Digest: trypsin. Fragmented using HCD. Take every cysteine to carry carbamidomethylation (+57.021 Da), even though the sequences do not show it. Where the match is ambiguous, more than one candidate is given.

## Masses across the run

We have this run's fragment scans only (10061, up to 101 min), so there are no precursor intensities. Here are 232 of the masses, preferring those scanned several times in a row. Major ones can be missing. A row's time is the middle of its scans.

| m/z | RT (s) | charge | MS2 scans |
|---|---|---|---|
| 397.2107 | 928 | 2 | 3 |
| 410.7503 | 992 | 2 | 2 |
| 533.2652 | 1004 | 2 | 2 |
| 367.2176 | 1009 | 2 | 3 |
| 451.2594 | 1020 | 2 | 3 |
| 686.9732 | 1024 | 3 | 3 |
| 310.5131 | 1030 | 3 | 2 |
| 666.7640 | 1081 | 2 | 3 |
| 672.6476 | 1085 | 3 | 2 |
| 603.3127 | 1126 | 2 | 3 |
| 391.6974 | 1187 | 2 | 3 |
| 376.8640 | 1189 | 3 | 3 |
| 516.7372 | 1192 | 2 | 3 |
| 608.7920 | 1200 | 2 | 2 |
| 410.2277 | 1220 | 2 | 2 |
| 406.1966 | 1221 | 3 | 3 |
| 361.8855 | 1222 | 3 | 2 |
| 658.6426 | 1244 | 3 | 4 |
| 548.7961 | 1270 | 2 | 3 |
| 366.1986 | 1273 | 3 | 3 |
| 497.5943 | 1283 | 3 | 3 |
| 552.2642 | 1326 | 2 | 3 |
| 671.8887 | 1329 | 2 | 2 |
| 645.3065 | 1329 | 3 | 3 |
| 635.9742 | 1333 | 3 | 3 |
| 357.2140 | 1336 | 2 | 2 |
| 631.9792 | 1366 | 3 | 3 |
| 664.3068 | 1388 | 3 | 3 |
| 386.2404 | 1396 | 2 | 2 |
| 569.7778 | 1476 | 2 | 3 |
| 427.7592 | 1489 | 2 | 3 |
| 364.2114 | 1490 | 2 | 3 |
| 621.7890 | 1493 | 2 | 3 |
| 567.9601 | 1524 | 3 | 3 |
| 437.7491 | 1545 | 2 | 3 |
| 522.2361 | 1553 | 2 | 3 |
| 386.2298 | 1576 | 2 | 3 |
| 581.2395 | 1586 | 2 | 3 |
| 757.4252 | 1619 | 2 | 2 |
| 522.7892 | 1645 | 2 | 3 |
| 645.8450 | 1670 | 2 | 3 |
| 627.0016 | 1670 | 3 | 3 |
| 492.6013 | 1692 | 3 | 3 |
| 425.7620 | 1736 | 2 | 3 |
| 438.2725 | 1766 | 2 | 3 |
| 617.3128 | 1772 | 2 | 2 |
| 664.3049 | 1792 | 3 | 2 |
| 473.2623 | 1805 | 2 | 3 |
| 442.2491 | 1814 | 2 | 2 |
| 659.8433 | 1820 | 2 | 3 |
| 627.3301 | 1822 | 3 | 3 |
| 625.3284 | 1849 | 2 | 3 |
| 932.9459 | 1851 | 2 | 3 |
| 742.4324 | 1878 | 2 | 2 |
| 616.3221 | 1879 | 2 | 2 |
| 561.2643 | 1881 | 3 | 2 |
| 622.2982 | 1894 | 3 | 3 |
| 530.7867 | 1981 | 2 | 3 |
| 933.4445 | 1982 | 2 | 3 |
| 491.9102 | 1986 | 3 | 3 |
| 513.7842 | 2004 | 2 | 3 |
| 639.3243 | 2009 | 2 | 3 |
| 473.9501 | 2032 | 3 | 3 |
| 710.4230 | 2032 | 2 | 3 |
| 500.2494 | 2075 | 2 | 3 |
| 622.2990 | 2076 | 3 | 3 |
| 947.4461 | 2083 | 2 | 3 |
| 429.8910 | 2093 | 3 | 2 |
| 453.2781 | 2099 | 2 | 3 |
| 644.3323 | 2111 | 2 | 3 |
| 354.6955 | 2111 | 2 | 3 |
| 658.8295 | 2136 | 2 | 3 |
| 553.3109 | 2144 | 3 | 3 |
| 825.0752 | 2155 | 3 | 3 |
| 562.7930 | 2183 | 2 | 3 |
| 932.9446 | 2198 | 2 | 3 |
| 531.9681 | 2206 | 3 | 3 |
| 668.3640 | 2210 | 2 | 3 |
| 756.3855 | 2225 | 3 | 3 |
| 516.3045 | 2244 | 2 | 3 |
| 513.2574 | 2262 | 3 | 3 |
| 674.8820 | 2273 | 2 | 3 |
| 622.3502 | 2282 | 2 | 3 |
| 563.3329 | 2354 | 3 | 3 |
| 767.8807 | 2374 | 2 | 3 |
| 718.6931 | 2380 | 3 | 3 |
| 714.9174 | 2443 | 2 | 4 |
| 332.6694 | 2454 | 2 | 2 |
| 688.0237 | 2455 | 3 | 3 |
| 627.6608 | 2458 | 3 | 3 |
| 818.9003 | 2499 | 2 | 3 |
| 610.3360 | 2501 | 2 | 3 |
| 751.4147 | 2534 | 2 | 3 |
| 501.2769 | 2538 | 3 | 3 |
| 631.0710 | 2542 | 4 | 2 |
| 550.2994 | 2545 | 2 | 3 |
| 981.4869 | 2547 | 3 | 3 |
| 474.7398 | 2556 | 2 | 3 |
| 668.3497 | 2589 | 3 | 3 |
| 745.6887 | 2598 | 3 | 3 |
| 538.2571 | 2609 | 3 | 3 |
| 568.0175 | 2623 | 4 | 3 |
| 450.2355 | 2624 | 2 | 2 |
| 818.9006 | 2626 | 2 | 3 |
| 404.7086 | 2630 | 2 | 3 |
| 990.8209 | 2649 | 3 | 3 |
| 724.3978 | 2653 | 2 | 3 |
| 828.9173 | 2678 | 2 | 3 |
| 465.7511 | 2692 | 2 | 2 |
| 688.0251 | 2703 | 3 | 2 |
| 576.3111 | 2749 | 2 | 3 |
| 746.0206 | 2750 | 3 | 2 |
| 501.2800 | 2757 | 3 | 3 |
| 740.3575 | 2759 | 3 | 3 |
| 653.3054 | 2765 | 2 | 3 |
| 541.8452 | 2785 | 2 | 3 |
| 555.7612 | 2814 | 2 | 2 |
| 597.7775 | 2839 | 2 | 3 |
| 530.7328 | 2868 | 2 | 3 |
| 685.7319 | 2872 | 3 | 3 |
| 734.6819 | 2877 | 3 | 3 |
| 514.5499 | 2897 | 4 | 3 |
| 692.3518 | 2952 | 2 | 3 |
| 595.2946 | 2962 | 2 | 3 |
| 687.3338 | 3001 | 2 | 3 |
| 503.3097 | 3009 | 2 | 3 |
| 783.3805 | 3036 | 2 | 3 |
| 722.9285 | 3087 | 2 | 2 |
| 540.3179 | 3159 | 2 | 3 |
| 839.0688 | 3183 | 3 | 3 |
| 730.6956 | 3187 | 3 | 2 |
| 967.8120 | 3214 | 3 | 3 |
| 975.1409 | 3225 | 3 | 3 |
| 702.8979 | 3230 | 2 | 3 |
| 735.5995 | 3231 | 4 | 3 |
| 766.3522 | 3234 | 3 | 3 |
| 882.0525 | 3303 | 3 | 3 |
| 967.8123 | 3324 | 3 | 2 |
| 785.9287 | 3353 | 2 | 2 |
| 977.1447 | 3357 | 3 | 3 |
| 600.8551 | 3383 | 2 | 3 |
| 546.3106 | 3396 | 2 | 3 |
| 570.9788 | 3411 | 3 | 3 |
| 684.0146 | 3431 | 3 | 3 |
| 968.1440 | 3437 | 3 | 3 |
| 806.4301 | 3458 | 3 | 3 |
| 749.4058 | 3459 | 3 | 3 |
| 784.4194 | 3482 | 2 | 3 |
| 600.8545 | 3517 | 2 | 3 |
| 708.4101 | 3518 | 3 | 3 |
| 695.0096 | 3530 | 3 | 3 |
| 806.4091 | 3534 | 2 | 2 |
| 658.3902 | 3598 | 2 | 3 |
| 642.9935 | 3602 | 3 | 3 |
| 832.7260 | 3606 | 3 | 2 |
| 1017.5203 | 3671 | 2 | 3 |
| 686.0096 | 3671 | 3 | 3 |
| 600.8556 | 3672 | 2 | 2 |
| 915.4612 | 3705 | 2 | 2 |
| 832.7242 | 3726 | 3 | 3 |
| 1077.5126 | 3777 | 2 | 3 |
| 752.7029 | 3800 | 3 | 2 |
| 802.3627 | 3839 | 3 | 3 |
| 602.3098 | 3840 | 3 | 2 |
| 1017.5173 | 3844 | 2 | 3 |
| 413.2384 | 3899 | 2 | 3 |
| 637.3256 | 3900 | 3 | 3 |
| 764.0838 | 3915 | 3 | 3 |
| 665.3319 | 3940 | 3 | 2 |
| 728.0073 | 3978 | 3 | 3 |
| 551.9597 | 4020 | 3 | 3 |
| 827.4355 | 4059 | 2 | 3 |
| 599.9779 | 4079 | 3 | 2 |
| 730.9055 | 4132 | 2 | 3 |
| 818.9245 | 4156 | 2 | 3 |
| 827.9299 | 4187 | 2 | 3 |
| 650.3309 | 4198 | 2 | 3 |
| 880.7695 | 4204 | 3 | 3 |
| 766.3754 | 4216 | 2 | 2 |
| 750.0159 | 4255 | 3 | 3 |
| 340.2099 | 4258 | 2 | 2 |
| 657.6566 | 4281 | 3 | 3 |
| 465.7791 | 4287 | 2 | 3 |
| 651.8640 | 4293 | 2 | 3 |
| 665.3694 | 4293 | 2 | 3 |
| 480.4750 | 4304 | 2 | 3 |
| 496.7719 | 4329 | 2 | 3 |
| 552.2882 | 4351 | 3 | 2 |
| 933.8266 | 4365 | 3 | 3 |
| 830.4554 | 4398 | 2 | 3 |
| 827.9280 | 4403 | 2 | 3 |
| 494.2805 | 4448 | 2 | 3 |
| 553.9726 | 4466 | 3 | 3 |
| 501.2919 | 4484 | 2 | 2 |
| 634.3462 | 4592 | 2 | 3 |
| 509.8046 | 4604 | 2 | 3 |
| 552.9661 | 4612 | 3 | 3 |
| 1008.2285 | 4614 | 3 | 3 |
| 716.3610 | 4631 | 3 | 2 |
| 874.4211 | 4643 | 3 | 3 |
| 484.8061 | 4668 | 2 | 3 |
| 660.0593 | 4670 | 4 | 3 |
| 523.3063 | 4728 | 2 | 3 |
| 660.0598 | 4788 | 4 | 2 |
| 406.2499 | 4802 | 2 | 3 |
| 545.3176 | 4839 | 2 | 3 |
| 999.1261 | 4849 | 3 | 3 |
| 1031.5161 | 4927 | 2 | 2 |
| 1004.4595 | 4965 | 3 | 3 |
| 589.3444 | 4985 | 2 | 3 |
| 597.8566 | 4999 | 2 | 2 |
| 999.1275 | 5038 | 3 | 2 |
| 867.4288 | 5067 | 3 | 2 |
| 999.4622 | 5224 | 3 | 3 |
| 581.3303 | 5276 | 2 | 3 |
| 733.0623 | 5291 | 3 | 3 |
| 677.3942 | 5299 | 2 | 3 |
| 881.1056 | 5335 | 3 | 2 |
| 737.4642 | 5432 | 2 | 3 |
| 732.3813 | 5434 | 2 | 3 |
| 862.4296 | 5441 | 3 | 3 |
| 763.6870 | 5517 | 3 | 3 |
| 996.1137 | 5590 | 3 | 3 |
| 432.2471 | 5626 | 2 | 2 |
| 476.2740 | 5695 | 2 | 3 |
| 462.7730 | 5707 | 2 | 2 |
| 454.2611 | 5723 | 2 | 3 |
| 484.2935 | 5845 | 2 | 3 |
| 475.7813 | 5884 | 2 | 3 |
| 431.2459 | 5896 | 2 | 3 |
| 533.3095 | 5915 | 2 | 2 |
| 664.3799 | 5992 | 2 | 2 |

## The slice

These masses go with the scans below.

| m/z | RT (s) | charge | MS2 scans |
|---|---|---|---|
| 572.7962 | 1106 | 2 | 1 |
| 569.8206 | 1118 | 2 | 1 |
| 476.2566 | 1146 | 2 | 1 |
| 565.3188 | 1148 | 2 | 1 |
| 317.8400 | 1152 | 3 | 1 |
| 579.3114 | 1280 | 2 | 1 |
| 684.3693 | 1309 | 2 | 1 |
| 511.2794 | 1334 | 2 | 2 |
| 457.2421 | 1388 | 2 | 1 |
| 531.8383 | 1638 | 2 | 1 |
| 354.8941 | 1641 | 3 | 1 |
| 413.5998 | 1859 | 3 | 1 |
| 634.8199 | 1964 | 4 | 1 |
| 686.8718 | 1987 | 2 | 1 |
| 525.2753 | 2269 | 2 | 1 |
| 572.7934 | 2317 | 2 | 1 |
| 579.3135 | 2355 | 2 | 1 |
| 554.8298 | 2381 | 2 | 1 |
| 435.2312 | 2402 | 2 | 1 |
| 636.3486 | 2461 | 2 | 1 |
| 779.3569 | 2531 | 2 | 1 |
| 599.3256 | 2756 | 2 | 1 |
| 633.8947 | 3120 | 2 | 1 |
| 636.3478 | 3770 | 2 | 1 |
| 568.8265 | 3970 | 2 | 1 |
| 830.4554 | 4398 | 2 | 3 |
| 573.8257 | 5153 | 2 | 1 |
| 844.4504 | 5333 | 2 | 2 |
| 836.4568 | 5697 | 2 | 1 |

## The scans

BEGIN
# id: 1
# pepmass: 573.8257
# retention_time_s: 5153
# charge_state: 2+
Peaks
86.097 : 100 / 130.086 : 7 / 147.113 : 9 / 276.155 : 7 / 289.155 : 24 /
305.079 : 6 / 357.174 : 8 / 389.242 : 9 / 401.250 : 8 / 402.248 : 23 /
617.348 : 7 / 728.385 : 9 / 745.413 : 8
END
Matched peaks: y1 = 147.113, y2 = 276.155, y3 = 389.242, b4 = 357.174, y1-17 = 130.086, L/I immonium = 86.097
Peptide: TTPGLRMLEK selected as M+1
Match confidence: 65%

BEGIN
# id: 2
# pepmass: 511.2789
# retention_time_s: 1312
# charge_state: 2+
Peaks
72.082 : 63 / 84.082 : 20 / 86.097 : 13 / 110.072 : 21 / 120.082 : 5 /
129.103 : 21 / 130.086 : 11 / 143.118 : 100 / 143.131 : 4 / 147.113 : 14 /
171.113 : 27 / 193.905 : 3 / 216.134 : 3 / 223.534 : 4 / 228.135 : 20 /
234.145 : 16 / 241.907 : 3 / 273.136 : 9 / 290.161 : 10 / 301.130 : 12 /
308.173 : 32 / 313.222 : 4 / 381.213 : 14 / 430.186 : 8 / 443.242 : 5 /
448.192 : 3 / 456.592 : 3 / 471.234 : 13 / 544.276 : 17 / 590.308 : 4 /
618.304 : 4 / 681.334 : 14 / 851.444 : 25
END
Matched peaks: y1 = 147.113, y2 = 234.145, y3 = 381.213, y4 = 544.276, y5 = 681.334, y7 = 851.444, b2 = 171.113, b3 = 228.135, y1-18 = 129.103, y1-17 = 130.086, y2-18 = 216.134, a2 = 143.118, internal HY-28 = 273.136, internal HY = 301.130, internal GLH = 308.173, internal GLHY = 471.234, V immonium = 72.082, K-17 immonium = 84.082, L/I immonium = 86.097, H immonium = 110.072, F immonium = 120.082
Peptide: AVGLHYFSK
Match confidence: 99%

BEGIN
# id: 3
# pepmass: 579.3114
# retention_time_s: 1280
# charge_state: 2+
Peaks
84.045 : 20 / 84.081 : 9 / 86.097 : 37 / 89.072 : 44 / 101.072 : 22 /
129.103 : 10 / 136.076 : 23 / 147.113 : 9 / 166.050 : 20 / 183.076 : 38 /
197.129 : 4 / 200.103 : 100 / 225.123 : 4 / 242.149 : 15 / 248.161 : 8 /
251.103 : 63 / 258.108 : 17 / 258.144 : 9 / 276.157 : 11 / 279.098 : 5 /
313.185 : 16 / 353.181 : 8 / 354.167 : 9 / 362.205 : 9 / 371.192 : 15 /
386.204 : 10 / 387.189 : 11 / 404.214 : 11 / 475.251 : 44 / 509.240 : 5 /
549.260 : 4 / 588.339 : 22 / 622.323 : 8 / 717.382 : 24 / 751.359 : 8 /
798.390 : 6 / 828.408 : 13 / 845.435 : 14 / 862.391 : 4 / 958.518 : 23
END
Matched peaks: y1 = 147.113, y2 = 276.157, y3 = 404.214, y4 = 475.251, y5 = 588.339, y6 = 717.382, y7 = 845.435, y8 = 958.518, b2 = 200.103, b3 = 313.185, y1-18 = 129.103, y2-18 = 258.144, y3-18 = 386.204, y3-17 = 387.189, y7-17 = 828.408, b2-17 = 183.076, internal QL = 242.149, internal QE = 258.108, internal LQE-18 = 353.181, internal LQE = 371.192, E-18 immonium = 84.045, K-17 immonium = 84.081, L/I immonium = 86.097, Q immonium = 101.072
Peptide: AQLQEIAQT(+27.99)K
Match confidence: 90%

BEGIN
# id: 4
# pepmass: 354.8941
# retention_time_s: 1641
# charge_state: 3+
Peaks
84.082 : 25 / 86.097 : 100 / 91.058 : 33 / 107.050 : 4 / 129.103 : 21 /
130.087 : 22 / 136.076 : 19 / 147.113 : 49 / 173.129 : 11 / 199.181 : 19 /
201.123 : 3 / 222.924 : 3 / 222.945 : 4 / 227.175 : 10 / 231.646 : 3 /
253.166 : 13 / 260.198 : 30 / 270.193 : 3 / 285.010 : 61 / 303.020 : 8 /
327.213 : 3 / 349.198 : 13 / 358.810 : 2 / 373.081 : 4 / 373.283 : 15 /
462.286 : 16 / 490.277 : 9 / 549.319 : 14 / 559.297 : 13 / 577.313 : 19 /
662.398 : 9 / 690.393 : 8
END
Matched peaks: y1 = 147.113, y2 = 260.198, y3 = 373.283, b5 = 577.313, b6 = 690.393, y1-18 = 129.103, y1-17 = 130.087, b5-18 = 559.297, a5 = 549.319, internal LL-28 = 199.181, internal LL = 227.175, K-17 immonium = 84.082, L/I immonium = 86.097
Peptide: KGFPFLLLK
Match confidence: 90%

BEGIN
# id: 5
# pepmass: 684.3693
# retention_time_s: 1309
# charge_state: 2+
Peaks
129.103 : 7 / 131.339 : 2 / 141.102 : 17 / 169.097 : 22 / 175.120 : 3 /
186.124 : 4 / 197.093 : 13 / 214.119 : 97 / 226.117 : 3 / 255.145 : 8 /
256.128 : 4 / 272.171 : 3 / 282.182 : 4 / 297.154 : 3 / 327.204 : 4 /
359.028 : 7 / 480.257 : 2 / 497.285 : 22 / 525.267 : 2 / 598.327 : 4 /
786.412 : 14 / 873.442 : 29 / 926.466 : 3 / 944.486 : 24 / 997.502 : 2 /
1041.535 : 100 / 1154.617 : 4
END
Matched peaks: y1 = 175.120, y2 = 272.171, y4 = 497.285, y5 = 598.327, y7 = 786.412, y8 = 873.442, y9 = 944.486, y10 = 1041.535, y11 = 1154.617, b2 = 214.119, b3 = 327.204, y2-17 = 255.145, y4-17 = 480.257, y9-18 = 926.466, b2-17 = 197.093, a2 = 186.124, internal PA-28 = 141.102, internal PA = 169.097, internal PQ = 226.117, internal PAS = 256.128, internal LPA = 282.182
Peptide: VNLPASTSTPQPR
Match confidence: 99%

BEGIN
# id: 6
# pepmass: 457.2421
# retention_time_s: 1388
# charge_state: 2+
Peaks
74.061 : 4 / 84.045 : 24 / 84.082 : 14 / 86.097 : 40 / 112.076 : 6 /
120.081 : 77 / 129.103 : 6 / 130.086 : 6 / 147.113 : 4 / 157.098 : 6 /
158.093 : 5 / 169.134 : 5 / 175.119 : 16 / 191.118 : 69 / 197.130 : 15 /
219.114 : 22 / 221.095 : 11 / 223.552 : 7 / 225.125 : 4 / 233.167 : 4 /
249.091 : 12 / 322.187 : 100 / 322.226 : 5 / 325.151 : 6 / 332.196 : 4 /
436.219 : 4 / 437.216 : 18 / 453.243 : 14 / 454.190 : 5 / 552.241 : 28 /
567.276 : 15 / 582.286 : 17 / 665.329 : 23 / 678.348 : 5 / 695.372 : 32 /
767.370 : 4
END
Matched peaks: y1 = 147.113, y6 = 695.372, b2 = 219.114, b3 = 332.196, b5 = 582.286, b7 = 767.370, y1-18 = 129.103, y1-17 = 130.086, y6-17 = 678.348, a2 = 191.118, internal VG = 157.098, Q-17 immonium = 84.045, K-17 immonium = 84.082, L/I immonium = 86.097, F immonium = 120.081
Peptide: AFIEVGQK plus a sodium ion in place of a proton (+21.982 Da), site not determined
Match confidence: 90%

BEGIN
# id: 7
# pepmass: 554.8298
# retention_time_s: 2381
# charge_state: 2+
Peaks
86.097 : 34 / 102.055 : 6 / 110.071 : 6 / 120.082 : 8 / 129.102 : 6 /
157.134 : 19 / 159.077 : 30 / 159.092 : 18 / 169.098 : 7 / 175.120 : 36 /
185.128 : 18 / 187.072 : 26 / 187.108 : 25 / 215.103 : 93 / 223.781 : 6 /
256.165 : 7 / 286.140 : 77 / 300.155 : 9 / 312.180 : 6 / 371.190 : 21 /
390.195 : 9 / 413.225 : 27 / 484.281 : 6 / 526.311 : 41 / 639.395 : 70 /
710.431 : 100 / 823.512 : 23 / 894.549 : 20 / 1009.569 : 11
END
Matched peaks: y1 = 175.120, y2 = 312.180, y3 = 413.225, y4 = 526.311, y5 = 639.395, y6 = 710.431, y7 = 823.512, y8 = 894.549, y9 = 1009.569, b2 = 215.103, b3 = 286.140, a2 = 187.108, internal AL-28 = 157.134, internal DA-28 = 159.077, internal AL = 185.128, internal DA = 187.072, internal ALA = 256.165, internal DAL = 300.155, internal DALA = 371.190, L/I immonium = 86.097, H immonium = 110.071
Peptide: VDALALITHR
Match confidence: 99%

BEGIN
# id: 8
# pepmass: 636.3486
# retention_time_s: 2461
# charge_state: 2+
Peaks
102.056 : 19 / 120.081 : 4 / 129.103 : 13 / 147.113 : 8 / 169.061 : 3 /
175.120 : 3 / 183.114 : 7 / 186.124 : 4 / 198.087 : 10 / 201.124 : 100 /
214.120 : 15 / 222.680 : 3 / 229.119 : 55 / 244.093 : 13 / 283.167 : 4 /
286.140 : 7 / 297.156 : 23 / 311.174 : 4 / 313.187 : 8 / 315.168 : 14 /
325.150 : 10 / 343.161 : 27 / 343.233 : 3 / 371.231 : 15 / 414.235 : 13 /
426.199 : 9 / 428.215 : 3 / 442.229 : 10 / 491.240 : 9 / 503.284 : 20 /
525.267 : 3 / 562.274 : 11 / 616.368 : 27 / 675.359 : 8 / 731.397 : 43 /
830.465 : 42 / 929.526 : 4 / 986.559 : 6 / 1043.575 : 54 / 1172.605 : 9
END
Matched peaks: y1 = 147.113, y4 = 503.284, y5 = 616.368, y6 = 731.397, y7 = 830.465, y8 = 929.526, y9 = 986.559, y10 = 1043.575, y11 = 1172.605, b2 = 229.119, b3 = 286.140, b4 = 343.161, b5 = 442.229, y1-18 = 129.103, y3-18 = 371.231, b4-18 = 325.150, a2 = 201.124, a4 = 315.168, a5 = 414.235, internal GGV = 214.120, internal NT(+27.99) = 244.093, internal GGVV = 313.187, E immonium = 102.056
Peptide: VEGGVVDLNT(+27.99)LK
Match confidence: 85%

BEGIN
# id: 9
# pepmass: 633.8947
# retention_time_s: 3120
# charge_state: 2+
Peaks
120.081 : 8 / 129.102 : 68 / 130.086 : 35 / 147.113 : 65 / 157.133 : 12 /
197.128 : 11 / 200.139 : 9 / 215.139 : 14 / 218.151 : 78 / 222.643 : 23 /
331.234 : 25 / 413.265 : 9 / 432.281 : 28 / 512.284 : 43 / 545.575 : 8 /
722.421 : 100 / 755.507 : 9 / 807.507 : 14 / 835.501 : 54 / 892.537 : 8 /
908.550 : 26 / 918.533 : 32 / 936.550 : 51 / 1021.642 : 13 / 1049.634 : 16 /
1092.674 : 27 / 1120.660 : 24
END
Matched peaks: y1 = 147.113, y2 = 218.151, y3 = 331.234, y4 = 432.281, y7 = 755.507, b4 = 512.284, b6 = 722.421, b7 = 835.501, b8 = 936.550, b9 = 1049.634, b10 = 1120.660, y1-18 = 129.102, y1-17 = 130.086, y2-18 = 200.139, b8-18 = 918.533, a7 = 807.507, a9 = 1021.642, a10 = 1092.674, internal IT-18 = 197.128, internal IT = 215.139
Peptide: (+27.99)-RVVEPLITLAK
Match confidence: 80%

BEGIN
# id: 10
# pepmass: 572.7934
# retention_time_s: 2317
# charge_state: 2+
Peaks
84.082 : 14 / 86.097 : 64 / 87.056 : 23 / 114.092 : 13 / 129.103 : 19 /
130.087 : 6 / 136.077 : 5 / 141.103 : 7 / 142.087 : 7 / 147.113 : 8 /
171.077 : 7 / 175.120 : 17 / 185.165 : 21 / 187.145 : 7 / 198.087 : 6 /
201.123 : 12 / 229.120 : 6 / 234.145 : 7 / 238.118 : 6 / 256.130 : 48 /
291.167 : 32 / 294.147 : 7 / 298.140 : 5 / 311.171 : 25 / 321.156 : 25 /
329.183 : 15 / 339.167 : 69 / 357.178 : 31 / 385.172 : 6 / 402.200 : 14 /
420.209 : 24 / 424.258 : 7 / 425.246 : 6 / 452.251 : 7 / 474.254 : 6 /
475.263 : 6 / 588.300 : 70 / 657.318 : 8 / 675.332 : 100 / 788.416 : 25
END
Matched peaks: y1 = 147.113, y2 = 234.145, y3 = 291.167, y4 = 420.209, y6 = 588.300, y7 = 675.332, y8 = 788.416, b1 = 142.087, b2 = 256.130, b3 = 357.178, y1-18 = 129.103, y1-17 = 130.087, y4-18 = 402.200, y7-18 = 657.318, b2-18 = 238.118, b3-18 = 339.167, b4-18 = 452.251, a1 = 114.092, a3 = 329.183, internal LS = 201.123, internal PAE = 298.140, internal SPAE = 385.172, K-17 immonium = 84.082, L/I immonium = 86.097, N immonium = 87.056
Peptide: (+27.99)-LNTLSPAEGSK
Match confidence: 90%

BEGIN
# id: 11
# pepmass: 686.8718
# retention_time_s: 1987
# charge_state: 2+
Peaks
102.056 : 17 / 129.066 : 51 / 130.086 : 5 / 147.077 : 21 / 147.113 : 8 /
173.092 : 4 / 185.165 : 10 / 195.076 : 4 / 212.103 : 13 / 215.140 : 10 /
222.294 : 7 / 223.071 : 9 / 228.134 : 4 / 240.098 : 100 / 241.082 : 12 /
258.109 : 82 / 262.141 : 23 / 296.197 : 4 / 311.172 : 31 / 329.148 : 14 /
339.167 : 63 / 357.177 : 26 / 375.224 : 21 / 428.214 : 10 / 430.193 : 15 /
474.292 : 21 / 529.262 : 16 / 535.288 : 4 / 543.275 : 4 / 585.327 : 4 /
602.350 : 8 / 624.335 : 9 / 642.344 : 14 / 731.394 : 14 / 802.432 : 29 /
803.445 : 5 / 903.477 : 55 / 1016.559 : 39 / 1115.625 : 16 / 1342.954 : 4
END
Matched peaks: y1 = 147.113, y2 = 262.141, y3 = 375.224, y4 = 474.292, y5 = 602.350, y6 = 731.394, y7 = 802.432, y8 = 903.477, y9 = 1016.559, y10 = 1115.625, b2 = 258.109, b3 = 357.177, b6 = 642.344, y1-17 = 130.086, y5-17 = 585.327, b2-18 = 240.098, b2-17 = 241.082, b3-18 = 339.167, b6-18 = 624.335, a1 = 102.056, internal TA = 173.092, internal LT = 215.140, internal QV = 228.134, internal AEQ = 329.148, internal AEQV = 428.214, internal TAEQ = 430.193
Peptide: EQVLTAEQVIDK
Match confidence: 99%

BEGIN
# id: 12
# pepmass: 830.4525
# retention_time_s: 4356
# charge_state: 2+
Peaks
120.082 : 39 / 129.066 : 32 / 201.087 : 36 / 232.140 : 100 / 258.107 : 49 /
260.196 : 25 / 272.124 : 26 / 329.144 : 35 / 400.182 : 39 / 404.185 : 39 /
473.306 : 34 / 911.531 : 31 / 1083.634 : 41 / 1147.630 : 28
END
Matched peaks: y2 = 260.196, y4 = 473.306, y10 = 1147.630, b2 = 129.066, b3 = 258.107, b4 = 329.144, b5 = 400.182, y10-64 = 1083.634, internal AE = 201.087, internal AEA = 272.124
Peptide: GAEAALTALEM(+15.99)INVLK
Match confidence: 90%

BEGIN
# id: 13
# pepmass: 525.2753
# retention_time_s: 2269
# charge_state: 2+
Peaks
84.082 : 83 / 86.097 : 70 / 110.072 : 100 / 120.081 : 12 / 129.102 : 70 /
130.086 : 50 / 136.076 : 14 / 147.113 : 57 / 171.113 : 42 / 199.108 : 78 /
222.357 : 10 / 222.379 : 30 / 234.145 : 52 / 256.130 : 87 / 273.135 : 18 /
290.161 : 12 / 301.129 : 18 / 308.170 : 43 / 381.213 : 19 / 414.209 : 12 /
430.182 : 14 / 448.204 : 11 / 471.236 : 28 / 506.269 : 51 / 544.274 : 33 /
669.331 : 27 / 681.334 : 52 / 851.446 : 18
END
Compared with scan 2, this peptide measures about 27.99 Da heavier. Shared peaks include scan 2's y1, y2, y3, y4, y5 and y7. Shifted by that mass: that scan's b2 to 199.108, b3 to 256.130.
Matched peaks: y1 = 147.113, y2 = 234.145, y3 = 381.213, y4 = 544.274, y5 = 681.334, y7 = 851.446, b2 = 199.108, b3 = 256.130, b5 = 506.269, b6 = 669.331, y1-18 = 129.102, y1-17 = 130.086, a2 = 171.113, internal HY-28 = 273.135, internal HY = 301.129, internal GLH = 308.170, internal GLHY = 471.236, K-17 immonium = 84.082, L/I immonium = 86.097, H immonium = 110.072, F immonium = 120.081, Y immonium = 136.076
Peptide: (+27.99)-AVGLHYFSK
Match confidence: 90%

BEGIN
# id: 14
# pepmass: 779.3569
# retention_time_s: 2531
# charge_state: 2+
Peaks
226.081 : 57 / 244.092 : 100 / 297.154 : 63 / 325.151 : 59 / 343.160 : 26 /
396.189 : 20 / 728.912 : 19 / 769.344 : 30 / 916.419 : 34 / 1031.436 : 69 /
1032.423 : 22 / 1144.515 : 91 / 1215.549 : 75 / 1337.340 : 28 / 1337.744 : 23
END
Matched peaks: y6 = 769.344, y7 = 916.419, y8 = 1031.436, y9 = 1144.515, y10 = 1215.549, b2 = 244.092, b3 = 343.160, b2-18 = 226.081, b3-18 = 325.151, b4-18 = 396.189
Peptide: ENVALDFSYEQSR
Match confidence: 90%

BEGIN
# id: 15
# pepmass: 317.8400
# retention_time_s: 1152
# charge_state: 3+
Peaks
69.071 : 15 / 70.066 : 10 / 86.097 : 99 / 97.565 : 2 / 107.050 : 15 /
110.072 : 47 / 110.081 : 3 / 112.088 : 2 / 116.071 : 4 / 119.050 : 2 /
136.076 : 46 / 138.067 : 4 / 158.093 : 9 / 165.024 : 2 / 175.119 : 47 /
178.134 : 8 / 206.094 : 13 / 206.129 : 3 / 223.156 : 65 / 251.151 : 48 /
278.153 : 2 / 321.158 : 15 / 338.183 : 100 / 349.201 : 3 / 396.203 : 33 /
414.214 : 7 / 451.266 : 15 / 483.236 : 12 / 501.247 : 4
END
Matched peaks: y1 = 175.119, y2 = 338.183, y3 = 451.266, b2 = 251.151, b3 = 414.214, b4 = 501.247, y1-17 = 158.093, y2-17 = 321.158, b3-18 = 396.203, b4-18 = 483.236, a2 = 223.156, L/I immonium = 86.097, H immonium = 110.072, R-17 immonium = 112.088, Y immonium = 136.076
Peptide: HIYSIYR
Match confidence: 99%

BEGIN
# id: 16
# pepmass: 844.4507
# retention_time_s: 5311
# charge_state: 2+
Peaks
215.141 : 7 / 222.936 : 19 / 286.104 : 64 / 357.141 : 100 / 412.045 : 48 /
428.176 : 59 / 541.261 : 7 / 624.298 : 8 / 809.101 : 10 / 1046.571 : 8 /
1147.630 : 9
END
Matched peaks: y9 = 1046.571, y10 = 1147.630, b3 = 286.104, b4 = 357.141, b5 = 428.176, b6 = 541.261, b7-18 = 624.298
Peptide: (+27.99)-GAEAALTALEM(+15.99)INVLK
Match confidence: 40%

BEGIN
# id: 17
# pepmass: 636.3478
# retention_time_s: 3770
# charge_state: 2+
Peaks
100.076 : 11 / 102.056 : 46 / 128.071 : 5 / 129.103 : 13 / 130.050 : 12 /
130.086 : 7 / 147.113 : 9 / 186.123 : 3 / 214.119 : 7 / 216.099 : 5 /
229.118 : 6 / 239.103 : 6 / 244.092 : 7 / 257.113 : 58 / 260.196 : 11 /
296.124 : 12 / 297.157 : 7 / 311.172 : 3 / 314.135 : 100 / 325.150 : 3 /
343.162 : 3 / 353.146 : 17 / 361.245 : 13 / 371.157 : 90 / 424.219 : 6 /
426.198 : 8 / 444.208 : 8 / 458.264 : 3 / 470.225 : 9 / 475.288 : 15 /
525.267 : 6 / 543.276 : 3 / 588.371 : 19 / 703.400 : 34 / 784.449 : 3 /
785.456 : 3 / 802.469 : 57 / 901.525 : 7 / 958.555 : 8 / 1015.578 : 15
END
Matched peaks: y1 = 147.113, y2 = 260.196, y3 = 361.245, y4 = 475.288, y5 = 588.371, y6 = 703.400, y7 = 802.469, y9 = 958.555, y10 = 1015.578, b1 = 128.071, b2 = 257.113, b3 = 314.135, b4 = 371.157, b5 = 470.225, y1-18 = 129.103, y1-17 = 130.086, y4-17 = 458.264, b2-18 = 239.103, b3-18 = 296.124, b4-18 = 353.146, a1 = 100.076, a2 = 229.118, a4 = 343.162, internal GGV = 214.119, internal NT = 216.099, internal EGG = 244.092, internal DLNT = 444.208, E immonium = 102.056
Peptide: (+27.99)-VEGGVVDLNTLK
Match confidence: 90%

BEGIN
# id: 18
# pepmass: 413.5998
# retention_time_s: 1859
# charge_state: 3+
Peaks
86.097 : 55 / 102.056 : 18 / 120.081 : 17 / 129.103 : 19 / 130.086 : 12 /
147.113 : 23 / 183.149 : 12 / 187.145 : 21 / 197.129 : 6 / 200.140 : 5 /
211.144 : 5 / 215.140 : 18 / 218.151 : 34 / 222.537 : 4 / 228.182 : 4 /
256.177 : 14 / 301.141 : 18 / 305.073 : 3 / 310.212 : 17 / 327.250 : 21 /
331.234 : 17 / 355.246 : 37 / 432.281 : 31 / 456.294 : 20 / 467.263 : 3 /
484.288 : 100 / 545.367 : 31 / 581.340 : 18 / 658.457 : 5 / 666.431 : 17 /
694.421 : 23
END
Matched peaks: y1 = 147.113, y2 = 218.151, y3 = 331.234, y4 = 432.281, y5 = 545.367, y6 = 658.457, b2 = 256.177, b3 = 355.246, b4 = 484.288, b5 = 581.340, b6 = 694.421, y1-18 = 129.103, y1-17 = 130.086, y2-18 = 200.140, b4-17 = 467.263, a2 = 228.182, a3 = 327.250, a4 = 456.294, a6 = 666.431, internal PL-28 = 183.149, internal IT-28 = 187.145, internal IT-18 = 197.129, internal PL = 211.144, internal IT = 215.140, L/I immonium = 86.097, E immonium = 102.056
Peptide: RVVEPLITLAK
Match confidence: 99%

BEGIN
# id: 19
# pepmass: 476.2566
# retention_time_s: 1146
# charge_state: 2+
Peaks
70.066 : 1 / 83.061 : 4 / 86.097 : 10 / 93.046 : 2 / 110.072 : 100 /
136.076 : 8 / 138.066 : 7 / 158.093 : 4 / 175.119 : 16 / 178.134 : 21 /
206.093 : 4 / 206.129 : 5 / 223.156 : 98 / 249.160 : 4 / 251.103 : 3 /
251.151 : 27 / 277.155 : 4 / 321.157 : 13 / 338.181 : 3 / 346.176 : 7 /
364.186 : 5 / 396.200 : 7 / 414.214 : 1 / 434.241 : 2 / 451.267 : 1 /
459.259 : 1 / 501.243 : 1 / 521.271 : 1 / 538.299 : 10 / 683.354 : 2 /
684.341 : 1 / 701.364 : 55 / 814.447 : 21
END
Same neutral mass as scan 15, at another charge and at about the same time. Shared peaks include that scan's b2, b3, b4, y1, y2 and y3.
Matched peaks: y1 = 175.119, y2 = 338.181, y3 = 451.267, y4 = 538.299, y5 = 701.364, y6 = 814.447, b2 = 251.151, b3 = 414.214, b4 = 501.243, y1-17 = 158.093, y2-17 = 321.157, y3-17 = 434.241, y4-17 = 521.271, y5-18 = 683.354, y5-17 = 684.341, b3-18 = 396.200, a2 = 223.156, internal IY-28 = 249.160, internal YS = 251.103, internal IY = 277.155, internal IYS-18 = 346.176, internal IYS = 364.186, L/I immonium = 86.097, H immonium = 110.072, Y immonium = 136.076
Peptide: HIYSIYR
Match confidence: 99%

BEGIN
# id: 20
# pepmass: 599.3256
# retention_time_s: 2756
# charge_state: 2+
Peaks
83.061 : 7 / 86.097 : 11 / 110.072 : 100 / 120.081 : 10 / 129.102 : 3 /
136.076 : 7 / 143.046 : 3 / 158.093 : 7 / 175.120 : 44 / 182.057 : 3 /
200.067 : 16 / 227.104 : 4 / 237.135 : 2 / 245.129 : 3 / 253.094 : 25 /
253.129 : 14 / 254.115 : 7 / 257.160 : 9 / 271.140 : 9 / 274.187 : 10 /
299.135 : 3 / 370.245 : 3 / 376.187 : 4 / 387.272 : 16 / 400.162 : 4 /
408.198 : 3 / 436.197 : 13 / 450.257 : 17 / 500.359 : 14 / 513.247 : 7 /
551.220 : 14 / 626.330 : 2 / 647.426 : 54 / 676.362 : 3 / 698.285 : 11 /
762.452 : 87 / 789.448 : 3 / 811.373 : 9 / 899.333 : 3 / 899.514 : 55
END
Matched peaks: y1 = 175.120, y2 = 274.187, y3 = 387.272, y4 = 500.359, y5 = 647.426, y6 = 762.452, y7 = 899.514, y7^2 = 450.257, b1 = 143.046, b2 = 200.067, b3 = 299.135, b4 = 436.197, b5 = 551.220, b6 = 698.285, b7 = 811.373, y1-17 = 158.093, y2-17 = 257.160, y3-17 = 370.245, b2-18 = 182.057, a3 = 271.140, a4 = 408.198, internal VH = 237.135, internal HD = 253.094, internal DFI = 376.187, internal HDF = 400.162, internal HDFI = 513.247, L/I immonium = 86.097, H immonium = 110.072, F immonium = 120.081
Peptide: (+27.99)-NGVHDFILVR
Match confidence: 90%

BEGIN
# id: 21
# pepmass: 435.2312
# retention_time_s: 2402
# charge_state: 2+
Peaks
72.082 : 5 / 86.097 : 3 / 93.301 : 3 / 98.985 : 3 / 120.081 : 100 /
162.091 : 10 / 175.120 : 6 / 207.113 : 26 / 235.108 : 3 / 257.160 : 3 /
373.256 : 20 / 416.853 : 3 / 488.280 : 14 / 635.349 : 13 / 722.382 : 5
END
Matched peaks: y1 = 175.120, y3 = 373.256, y4 = 488.280, y5 = 635.349, y6 = 722.382, b2 = 235.108, y2-17 = 257.160, a2 = 207.113, V immonium = 72.082, F immonium = 120.081
Peptide: FSFDVVR
Match confidence: 99%

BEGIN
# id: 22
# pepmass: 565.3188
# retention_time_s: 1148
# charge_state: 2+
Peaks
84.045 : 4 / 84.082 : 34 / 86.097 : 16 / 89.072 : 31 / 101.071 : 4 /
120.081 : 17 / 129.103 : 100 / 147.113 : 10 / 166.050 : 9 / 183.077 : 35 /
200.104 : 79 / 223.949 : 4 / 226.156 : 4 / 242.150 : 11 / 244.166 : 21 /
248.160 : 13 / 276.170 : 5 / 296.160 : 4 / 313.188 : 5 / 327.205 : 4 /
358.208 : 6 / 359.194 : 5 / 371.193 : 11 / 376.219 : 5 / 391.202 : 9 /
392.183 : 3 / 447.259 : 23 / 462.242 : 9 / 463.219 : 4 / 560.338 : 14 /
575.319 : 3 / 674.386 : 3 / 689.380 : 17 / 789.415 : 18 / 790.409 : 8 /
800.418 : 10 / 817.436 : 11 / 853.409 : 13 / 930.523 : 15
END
Relative to scan 3, the neutral mass is about 27.99 Da lighter. The peaks in common include that scan's b2, b3 and y1. Shifted by that mass: that scan's y3 to 376.219, y4 to 447.259, y6 to 689.380, y7 to 817.436, y8 to 930.523.
Matched peaks: y1 = 147.113, y2 = 248.160, y3 = 376.219, y4 = 447.259, y5 = 560.338, y6 = 689.380, y7 = 817.436, y8 = 930.523, b2 = 200.104, b3 = 313.188, y1-18 = 129.103, y3-18 = 358.208, y3-17 = 359.194, y7-17 = 800.418, b2-17 = 183.077, b3-17 = 296.160, internal QL = 242.150, internal LQE = 371.193, E-18 immonium = 84.045, K-17 immonium = 84.082, L/I immonium = 86.097, Q immonium = 101.071
Peptide: AQLQEIAQTK
Match confidence: 90%

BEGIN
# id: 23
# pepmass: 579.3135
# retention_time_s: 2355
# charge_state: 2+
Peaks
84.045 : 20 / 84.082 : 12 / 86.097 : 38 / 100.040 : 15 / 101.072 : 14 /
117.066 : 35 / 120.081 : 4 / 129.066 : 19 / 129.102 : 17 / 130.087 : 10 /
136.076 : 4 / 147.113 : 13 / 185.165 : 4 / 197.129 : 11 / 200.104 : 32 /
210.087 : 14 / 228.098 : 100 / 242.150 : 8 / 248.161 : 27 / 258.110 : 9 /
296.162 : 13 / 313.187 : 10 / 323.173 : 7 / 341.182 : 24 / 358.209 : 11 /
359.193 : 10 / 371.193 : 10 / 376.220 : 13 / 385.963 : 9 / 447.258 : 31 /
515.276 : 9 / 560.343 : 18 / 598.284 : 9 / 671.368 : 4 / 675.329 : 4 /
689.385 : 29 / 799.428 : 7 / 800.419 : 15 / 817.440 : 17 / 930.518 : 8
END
Against scan 22, this peptide measures about 27.99 Da heavier. Recurring here: scan 22's y1, y2, y3, y4, y5, y6, y7 and y8. Shifted by that mass: scan 22's b2 to 228.098, b3 to 341.182.
Matched peaks: y1 = 147.113, y2 = 248.161, y3 = 376.220, y4 = 447.258, y5 = 560.343, y6 = 689.385, y7 = 817.440, y8 = 930.518, b1 = 100.040, b2 = 228.098, b3 = 341.182, b5 = 598.284, y1-18 = 129.102, y1-17 = 130.087, y3-18 = 358.209, y3-17 = 359.193, y6-18 = 671.368, y7-18 = 799.428, y7-17 = 800.419, b2-18 = 210.087, b3-18 = 323.173, a2 = 200.104, a3 = 313.187, internal QL = 242.150, internal QE = 258.110, internal LQE = 371.193, E-18 immonium = 84.045, K-17 immonium = 84.082, L/I immonium = 86.097, Q immonium = 101.072
Peptide: (+27.99)-AQLQEIAQTK
Match confidence: 90%

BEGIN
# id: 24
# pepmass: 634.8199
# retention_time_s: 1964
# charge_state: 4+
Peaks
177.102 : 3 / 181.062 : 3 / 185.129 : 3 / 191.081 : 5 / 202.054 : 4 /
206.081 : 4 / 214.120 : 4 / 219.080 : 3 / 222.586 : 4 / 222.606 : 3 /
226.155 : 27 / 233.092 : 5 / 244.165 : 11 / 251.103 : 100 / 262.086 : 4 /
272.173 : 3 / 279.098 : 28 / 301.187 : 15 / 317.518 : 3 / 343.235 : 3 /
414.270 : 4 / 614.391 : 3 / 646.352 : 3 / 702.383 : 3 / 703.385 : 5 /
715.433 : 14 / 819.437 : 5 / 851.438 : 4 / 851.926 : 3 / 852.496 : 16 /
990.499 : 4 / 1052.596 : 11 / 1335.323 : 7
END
Matched peaks: y2 = 244.165, y3 = 301.187, y4 = 414.270, y6 = 614.391, y7 = 715.433, y8 = 852.496, y10 = 1052.596, y15^2 = 851.438, b2 = 279.098, y2-18 = 226.155, y15-64^2 = 819.437, a2 = 251.103, internal IA = 185.129, internal AM(+15.99) = 219.080, internal NM(+15.99) = 262.086
Peptide: DYIAM(+15.99)PKPNM(+15.99)YQSLHTTVIGPK
Match confidence: 90%

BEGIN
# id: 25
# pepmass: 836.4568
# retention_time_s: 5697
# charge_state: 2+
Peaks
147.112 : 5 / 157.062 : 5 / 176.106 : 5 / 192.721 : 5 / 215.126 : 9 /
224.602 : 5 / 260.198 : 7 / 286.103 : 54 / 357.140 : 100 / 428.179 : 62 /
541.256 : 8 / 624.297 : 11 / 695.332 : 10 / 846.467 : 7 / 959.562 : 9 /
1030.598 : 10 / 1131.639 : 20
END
Matched peaks: y1 = 147.112, y2 = 260.198, y7 = 846.467, y8 = 959.562, y9 = 1030.598, y10 = 1131.639, b2 = 157.062, b3 = 286.103, b4 = 357.140, b5 = 428.179, b6 = 541.256, b7-18 = 624.297, b8-18 = 695.332
Peptide: (+27.99)-GAEAALTALEMINVLK
Match confidence: 90%

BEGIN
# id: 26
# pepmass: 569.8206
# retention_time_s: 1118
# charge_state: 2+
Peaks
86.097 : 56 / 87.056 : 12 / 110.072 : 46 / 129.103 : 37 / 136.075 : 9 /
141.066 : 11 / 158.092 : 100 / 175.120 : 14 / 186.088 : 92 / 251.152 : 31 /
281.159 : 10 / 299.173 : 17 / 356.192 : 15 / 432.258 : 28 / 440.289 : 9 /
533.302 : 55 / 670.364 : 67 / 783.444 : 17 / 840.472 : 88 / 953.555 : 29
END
Matched peaks: y1 = 175.120, y4 = 432.258, y5 = 533.302, y6 = 670.364, y7 = 783.444, y8 = 840.472, y9 = 953.555, b2 = 186.088, b3 = 299.173, b4 = 356.192, b3-18 = 281.159, a1 = 87.056, a2 = 158.092, internal LH = 251.152, L/I immonium = 86.097, H immonium = 110.072
Peptide: NALGLHTAVSR
Match confidence: 99%

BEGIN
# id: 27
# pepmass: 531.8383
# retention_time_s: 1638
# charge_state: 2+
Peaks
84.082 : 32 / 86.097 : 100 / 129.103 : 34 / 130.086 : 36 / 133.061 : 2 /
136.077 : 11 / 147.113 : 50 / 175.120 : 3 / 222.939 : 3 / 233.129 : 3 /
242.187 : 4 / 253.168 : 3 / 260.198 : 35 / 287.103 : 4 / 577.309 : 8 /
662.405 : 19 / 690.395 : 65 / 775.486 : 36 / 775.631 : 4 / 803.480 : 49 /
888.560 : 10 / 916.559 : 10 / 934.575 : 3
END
The same neutral mass as scan 4, at another charge and at about the same time. Shared peaks include that scan's b5, b6, y1 and y2.
Matched peaks: y1 = 147.113, y2 = 260.198, y8 = 934.575, b5 = 577.309, b6 = 690.395, b7 = 803.480, b8 = 916.559, y1-18 = 129.103, y1-17 = 130.086, y2-18 = 242.187, a6 = 662.405, a7 = 775.486, K-17 immonium = 84.082, L/I immonium = 86.097
Peptide: KGFPFLLLK
Match confidence: 98%

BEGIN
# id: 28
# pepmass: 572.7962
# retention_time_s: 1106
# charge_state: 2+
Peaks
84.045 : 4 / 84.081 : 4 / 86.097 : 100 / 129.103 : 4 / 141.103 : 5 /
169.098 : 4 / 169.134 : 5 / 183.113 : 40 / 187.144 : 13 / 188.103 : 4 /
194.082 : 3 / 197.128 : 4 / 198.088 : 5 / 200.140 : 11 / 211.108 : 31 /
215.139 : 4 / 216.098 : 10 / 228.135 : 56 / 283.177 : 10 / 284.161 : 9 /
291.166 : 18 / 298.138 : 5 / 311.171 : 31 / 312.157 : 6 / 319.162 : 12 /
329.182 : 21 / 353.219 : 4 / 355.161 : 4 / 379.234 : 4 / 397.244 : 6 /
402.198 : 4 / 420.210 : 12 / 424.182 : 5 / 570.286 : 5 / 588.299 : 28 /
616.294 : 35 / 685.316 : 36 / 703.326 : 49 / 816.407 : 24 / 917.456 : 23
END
The same precursor as scan 10, but 20 min earlier. A modification may sit on another residue here, which would move the fragments between the two sites. Shared peaks include scan 10's y3, y4 and y6.
Matched peaks: y3 = 291.166, y4 = 420.210, y6 = 588.299, y7 = 703.326, y8 = 816.407, y9 = 917.456, b2 = 228.135, b3 = 329.182, y1-18 = 129.103, y4-18 = 402.198, y6-18 = 570.286, y7-18 = 685.316, b2-17 = 211.108, b3-18 = 311.171, b3-17 = 312.157, a2 = 200.140, internal PA-28 = 141.103, internal PA = 169.098, internal TL-28 = 187.144, internal NT-28 = 188.103, internal TL-18 = 197.128, internal NT-18 = 198.088, internal TL = 215.139, internal NT = 216.098, internal PAE = 298.138, internal PAEG = 355.161, E-18 immonium = 84.045, K-17 immonium = 84.081, L/I immonium = 86.097
Peptide: LNTLS(+27.99)PAEGSK
Match confidence: 85%

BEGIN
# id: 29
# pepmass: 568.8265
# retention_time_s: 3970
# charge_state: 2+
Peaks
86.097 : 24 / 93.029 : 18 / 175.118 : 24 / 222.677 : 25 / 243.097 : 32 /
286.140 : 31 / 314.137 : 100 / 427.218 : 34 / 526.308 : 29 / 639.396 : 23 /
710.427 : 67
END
Against scan 7, this peptide measures about 27.99 Da heavier. Shared peaks include scan 7's y1, y4, y5 and y6. Moved by the same mass: scan 7's b2 to 243.097, b3 to 314.137.
Matched peaks: y1 = 175.118, y4 = 526.308, y5 = 639.396, y6 = 710.427, b2 = 243.097, b3 = 314.137, b4 = 427.218, a3 = 286.140, L/I immonium = 86.097
Peptide: (+27.99)-VDALALITHR
Match confidence: 90%

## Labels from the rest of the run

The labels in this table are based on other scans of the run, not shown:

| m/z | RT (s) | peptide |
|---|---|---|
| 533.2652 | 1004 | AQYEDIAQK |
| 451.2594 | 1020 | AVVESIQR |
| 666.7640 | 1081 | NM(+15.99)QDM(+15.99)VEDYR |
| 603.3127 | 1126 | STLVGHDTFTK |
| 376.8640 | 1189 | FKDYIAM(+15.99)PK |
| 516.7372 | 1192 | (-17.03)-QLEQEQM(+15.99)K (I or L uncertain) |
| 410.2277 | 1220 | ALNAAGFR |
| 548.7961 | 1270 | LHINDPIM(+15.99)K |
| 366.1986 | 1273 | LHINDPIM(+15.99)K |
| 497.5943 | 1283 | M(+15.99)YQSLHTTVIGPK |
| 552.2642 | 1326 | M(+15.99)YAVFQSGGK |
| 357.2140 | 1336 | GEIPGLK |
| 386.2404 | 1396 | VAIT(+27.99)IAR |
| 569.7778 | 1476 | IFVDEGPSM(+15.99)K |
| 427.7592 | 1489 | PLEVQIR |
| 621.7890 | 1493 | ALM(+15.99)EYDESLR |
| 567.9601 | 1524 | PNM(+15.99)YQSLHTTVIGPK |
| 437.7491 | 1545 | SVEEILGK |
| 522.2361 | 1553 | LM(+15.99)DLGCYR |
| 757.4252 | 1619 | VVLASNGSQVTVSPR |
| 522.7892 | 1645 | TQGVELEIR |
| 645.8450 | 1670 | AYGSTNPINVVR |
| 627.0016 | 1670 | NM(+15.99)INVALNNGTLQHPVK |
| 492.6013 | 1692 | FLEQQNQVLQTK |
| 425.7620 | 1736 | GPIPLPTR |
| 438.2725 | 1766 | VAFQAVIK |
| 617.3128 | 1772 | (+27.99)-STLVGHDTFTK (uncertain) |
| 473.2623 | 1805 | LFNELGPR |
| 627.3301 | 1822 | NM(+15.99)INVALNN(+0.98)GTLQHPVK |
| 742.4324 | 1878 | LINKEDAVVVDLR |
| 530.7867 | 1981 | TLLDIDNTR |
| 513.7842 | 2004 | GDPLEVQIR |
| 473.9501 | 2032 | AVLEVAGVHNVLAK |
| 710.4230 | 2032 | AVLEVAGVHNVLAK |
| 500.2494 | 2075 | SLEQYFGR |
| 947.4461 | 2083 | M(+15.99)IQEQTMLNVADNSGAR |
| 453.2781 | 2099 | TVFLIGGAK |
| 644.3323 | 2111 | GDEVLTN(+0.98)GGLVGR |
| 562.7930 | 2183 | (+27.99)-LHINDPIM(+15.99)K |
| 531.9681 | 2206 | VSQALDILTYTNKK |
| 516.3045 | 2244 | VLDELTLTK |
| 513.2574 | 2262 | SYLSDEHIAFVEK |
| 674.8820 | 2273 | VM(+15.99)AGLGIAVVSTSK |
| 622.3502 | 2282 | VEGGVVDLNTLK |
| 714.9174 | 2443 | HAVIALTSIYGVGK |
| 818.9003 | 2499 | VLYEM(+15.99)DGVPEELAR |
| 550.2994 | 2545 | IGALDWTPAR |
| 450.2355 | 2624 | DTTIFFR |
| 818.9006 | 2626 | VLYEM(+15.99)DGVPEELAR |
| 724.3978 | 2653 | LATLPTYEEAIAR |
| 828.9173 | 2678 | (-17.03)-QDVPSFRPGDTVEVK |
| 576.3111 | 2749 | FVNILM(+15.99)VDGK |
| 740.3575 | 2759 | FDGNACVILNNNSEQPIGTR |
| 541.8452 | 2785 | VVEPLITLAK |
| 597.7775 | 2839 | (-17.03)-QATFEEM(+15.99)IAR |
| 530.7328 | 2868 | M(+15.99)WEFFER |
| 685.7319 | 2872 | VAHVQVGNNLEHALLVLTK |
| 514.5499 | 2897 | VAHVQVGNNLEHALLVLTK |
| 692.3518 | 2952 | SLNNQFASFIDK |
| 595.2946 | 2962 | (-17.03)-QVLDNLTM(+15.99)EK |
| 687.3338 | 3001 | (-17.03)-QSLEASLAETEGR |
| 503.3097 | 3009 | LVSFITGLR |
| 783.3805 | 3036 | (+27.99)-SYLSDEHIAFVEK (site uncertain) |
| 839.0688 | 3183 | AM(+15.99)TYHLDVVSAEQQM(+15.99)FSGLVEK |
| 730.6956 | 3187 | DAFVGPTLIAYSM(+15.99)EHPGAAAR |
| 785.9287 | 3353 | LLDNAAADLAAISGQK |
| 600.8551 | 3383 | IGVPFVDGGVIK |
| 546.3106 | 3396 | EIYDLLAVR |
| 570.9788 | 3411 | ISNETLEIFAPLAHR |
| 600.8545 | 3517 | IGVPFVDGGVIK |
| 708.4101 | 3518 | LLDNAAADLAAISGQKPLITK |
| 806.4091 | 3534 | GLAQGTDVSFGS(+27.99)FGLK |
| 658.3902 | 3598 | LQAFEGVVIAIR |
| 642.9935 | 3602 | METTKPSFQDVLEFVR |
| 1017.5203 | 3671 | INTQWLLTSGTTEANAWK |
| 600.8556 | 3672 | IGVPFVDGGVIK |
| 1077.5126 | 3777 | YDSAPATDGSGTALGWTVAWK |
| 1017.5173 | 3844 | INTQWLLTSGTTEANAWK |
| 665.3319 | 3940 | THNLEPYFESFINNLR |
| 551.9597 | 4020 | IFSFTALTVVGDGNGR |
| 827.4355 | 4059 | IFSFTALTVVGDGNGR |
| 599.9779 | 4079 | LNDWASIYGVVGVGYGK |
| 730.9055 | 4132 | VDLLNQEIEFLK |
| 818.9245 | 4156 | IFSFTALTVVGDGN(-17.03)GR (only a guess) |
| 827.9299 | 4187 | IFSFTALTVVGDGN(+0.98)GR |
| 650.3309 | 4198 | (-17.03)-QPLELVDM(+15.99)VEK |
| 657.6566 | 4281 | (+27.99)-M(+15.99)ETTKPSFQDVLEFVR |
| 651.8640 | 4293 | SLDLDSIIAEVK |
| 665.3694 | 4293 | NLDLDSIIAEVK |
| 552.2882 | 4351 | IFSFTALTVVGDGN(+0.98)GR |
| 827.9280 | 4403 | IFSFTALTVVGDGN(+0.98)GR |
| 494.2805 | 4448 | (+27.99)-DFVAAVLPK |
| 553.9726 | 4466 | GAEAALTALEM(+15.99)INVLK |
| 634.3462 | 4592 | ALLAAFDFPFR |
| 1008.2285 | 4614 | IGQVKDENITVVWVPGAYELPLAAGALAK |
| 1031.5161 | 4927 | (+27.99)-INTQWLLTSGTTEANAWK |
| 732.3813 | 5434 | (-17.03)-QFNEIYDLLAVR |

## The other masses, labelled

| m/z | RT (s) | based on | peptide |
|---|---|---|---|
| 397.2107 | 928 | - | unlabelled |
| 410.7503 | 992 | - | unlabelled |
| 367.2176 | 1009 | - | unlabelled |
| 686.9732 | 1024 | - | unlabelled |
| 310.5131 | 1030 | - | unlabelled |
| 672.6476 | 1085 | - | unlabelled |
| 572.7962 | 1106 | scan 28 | LNTLS(+27.99)PAEGSK |
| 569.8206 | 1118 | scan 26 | NALGLHTAVSR |
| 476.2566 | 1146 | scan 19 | HIYSIYR |
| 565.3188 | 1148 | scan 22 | AQLQEIAQTK |
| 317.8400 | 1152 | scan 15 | HIYSIYR |
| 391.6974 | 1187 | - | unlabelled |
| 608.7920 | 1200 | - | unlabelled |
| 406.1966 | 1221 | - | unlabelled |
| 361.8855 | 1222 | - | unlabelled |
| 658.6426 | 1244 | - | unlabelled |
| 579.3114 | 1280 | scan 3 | AQLQEIAQT(+27.99)K |
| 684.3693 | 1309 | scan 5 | VNLPASTSTPQPR |
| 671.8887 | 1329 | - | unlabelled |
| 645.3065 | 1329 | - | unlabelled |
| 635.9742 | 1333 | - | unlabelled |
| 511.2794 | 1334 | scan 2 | AVGLHYFSK |
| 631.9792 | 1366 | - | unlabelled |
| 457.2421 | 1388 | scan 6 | AFIEVGQK with a sodium ion in place of a proton (+21.982 Da); the site is not settled |
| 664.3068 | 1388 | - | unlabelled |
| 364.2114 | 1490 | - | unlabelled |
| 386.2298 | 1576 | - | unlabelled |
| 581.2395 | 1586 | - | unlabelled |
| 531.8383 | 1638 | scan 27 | KGFPFLLLK |
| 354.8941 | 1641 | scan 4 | KGFPFLLLK |
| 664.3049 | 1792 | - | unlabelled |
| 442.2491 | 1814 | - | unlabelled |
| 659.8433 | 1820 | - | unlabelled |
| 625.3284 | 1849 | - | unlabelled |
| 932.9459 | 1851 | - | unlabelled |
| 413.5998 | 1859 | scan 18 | RVVEPLITLAK |
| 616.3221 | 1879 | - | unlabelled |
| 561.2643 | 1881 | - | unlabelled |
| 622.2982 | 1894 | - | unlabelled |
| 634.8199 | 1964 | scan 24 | DYIAM(+15.99)PKPNM(+15.99)YQSLHTTVIGPK |
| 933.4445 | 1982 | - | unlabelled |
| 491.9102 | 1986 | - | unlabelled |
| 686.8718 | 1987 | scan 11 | EQVLTAEQVIDK |
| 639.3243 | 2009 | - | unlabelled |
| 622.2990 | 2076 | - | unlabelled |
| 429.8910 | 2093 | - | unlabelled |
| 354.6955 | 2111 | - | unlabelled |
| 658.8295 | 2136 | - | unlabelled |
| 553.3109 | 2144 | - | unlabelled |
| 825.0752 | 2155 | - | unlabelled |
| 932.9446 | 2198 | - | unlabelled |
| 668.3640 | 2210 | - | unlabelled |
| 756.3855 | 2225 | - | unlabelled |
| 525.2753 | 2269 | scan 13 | (+27.99)-AVGLHYFSK |
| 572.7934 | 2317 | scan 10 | (+27.99)-LNTLSPAEGSK |
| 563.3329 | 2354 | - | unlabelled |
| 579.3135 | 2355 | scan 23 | (+27.99)-AQLQEIAQTK |
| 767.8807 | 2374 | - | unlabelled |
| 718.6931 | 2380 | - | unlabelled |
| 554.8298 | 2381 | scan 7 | VDALALITHR |
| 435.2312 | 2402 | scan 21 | FSFDVVR |
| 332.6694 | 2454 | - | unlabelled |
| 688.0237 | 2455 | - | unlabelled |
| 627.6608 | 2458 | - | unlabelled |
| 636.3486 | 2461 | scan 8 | VEGGVVDLNT(+27.99)LK |
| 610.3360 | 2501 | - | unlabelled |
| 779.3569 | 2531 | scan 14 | ENVALDFSYEQSR |
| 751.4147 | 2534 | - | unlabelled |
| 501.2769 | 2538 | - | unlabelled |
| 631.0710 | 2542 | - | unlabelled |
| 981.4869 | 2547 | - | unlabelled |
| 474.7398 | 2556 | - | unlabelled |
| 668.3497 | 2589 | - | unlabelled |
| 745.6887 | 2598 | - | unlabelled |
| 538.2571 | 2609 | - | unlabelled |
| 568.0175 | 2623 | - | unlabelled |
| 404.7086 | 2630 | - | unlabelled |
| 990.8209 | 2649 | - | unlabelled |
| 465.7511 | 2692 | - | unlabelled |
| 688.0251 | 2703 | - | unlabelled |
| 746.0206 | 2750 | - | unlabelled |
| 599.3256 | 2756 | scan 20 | (+27.99)-NGVHDFILVR |
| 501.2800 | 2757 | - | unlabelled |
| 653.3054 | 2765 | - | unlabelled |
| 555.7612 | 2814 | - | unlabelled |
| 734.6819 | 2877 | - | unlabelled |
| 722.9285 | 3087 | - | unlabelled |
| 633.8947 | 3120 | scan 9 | (+27.99)-RVVEPLITLAK (uncertain) |
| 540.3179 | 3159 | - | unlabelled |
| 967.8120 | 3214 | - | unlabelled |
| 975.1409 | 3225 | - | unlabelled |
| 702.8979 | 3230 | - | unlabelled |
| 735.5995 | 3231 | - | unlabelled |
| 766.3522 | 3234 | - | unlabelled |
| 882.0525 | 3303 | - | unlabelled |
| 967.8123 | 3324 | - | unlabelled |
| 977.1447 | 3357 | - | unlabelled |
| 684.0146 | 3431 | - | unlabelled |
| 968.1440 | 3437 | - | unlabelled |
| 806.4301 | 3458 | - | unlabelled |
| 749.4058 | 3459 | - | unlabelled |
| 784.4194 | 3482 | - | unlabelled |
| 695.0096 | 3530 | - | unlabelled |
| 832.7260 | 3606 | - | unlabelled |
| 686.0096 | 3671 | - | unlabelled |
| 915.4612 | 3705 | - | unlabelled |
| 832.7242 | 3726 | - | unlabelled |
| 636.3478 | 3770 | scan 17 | (+27.99)-VEGGVVDLNTLK |
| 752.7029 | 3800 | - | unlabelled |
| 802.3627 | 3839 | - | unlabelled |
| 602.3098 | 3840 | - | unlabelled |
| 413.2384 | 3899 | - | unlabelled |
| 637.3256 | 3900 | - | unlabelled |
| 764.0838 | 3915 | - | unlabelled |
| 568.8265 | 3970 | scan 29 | (+27.99)-VDALALITHR |
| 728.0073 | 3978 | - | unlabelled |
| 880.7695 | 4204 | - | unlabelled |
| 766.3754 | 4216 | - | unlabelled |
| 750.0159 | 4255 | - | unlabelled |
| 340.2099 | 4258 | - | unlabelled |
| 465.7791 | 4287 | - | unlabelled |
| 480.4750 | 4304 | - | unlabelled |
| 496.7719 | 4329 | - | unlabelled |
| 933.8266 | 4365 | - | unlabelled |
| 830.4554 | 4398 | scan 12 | GAEAALTALEM(+15.99)INVLK |
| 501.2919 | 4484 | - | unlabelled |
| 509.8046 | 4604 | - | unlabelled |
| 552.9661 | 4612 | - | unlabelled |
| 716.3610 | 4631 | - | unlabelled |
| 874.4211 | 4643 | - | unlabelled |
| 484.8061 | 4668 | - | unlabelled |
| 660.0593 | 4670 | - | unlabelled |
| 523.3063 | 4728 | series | probably an ethoxylated polymer, one of a series 44.026 Da apart in neutral mass |
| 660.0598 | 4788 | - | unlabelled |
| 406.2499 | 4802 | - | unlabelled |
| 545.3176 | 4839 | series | probably an ethoxylated polymer, one of a series 44.026 Da apart in neutral mass |
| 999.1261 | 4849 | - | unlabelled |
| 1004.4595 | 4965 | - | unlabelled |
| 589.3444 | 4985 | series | probably an ethoxylated polymer, one of a series 44.026 Da apart in neutral mass |
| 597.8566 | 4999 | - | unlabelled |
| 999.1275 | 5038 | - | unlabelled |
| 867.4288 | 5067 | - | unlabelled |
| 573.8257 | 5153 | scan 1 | TTPGLRMLEK selected as M+1 (uncertain) |
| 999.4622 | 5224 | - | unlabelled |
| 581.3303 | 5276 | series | probably an ethoxylated polymer, one of a series 44.026 Da apart in neutral mass |
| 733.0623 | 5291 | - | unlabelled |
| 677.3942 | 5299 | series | probably an ethoxylated polymer, one of a series 44.026 Da apart in neutral mass |
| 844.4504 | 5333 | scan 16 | (+27.99)-GAEAALTALEM(+15.99)INVLK (only a guess) |
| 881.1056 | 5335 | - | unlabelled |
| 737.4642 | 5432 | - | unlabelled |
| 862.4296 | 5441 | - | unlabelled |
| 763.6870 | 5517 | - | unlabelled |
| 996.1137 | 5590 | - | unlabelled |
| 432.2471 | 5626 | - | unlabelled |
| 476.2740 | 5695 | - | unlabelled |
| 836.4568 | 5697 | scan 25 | (+27.99)-GAEAALTALEMINVLK |
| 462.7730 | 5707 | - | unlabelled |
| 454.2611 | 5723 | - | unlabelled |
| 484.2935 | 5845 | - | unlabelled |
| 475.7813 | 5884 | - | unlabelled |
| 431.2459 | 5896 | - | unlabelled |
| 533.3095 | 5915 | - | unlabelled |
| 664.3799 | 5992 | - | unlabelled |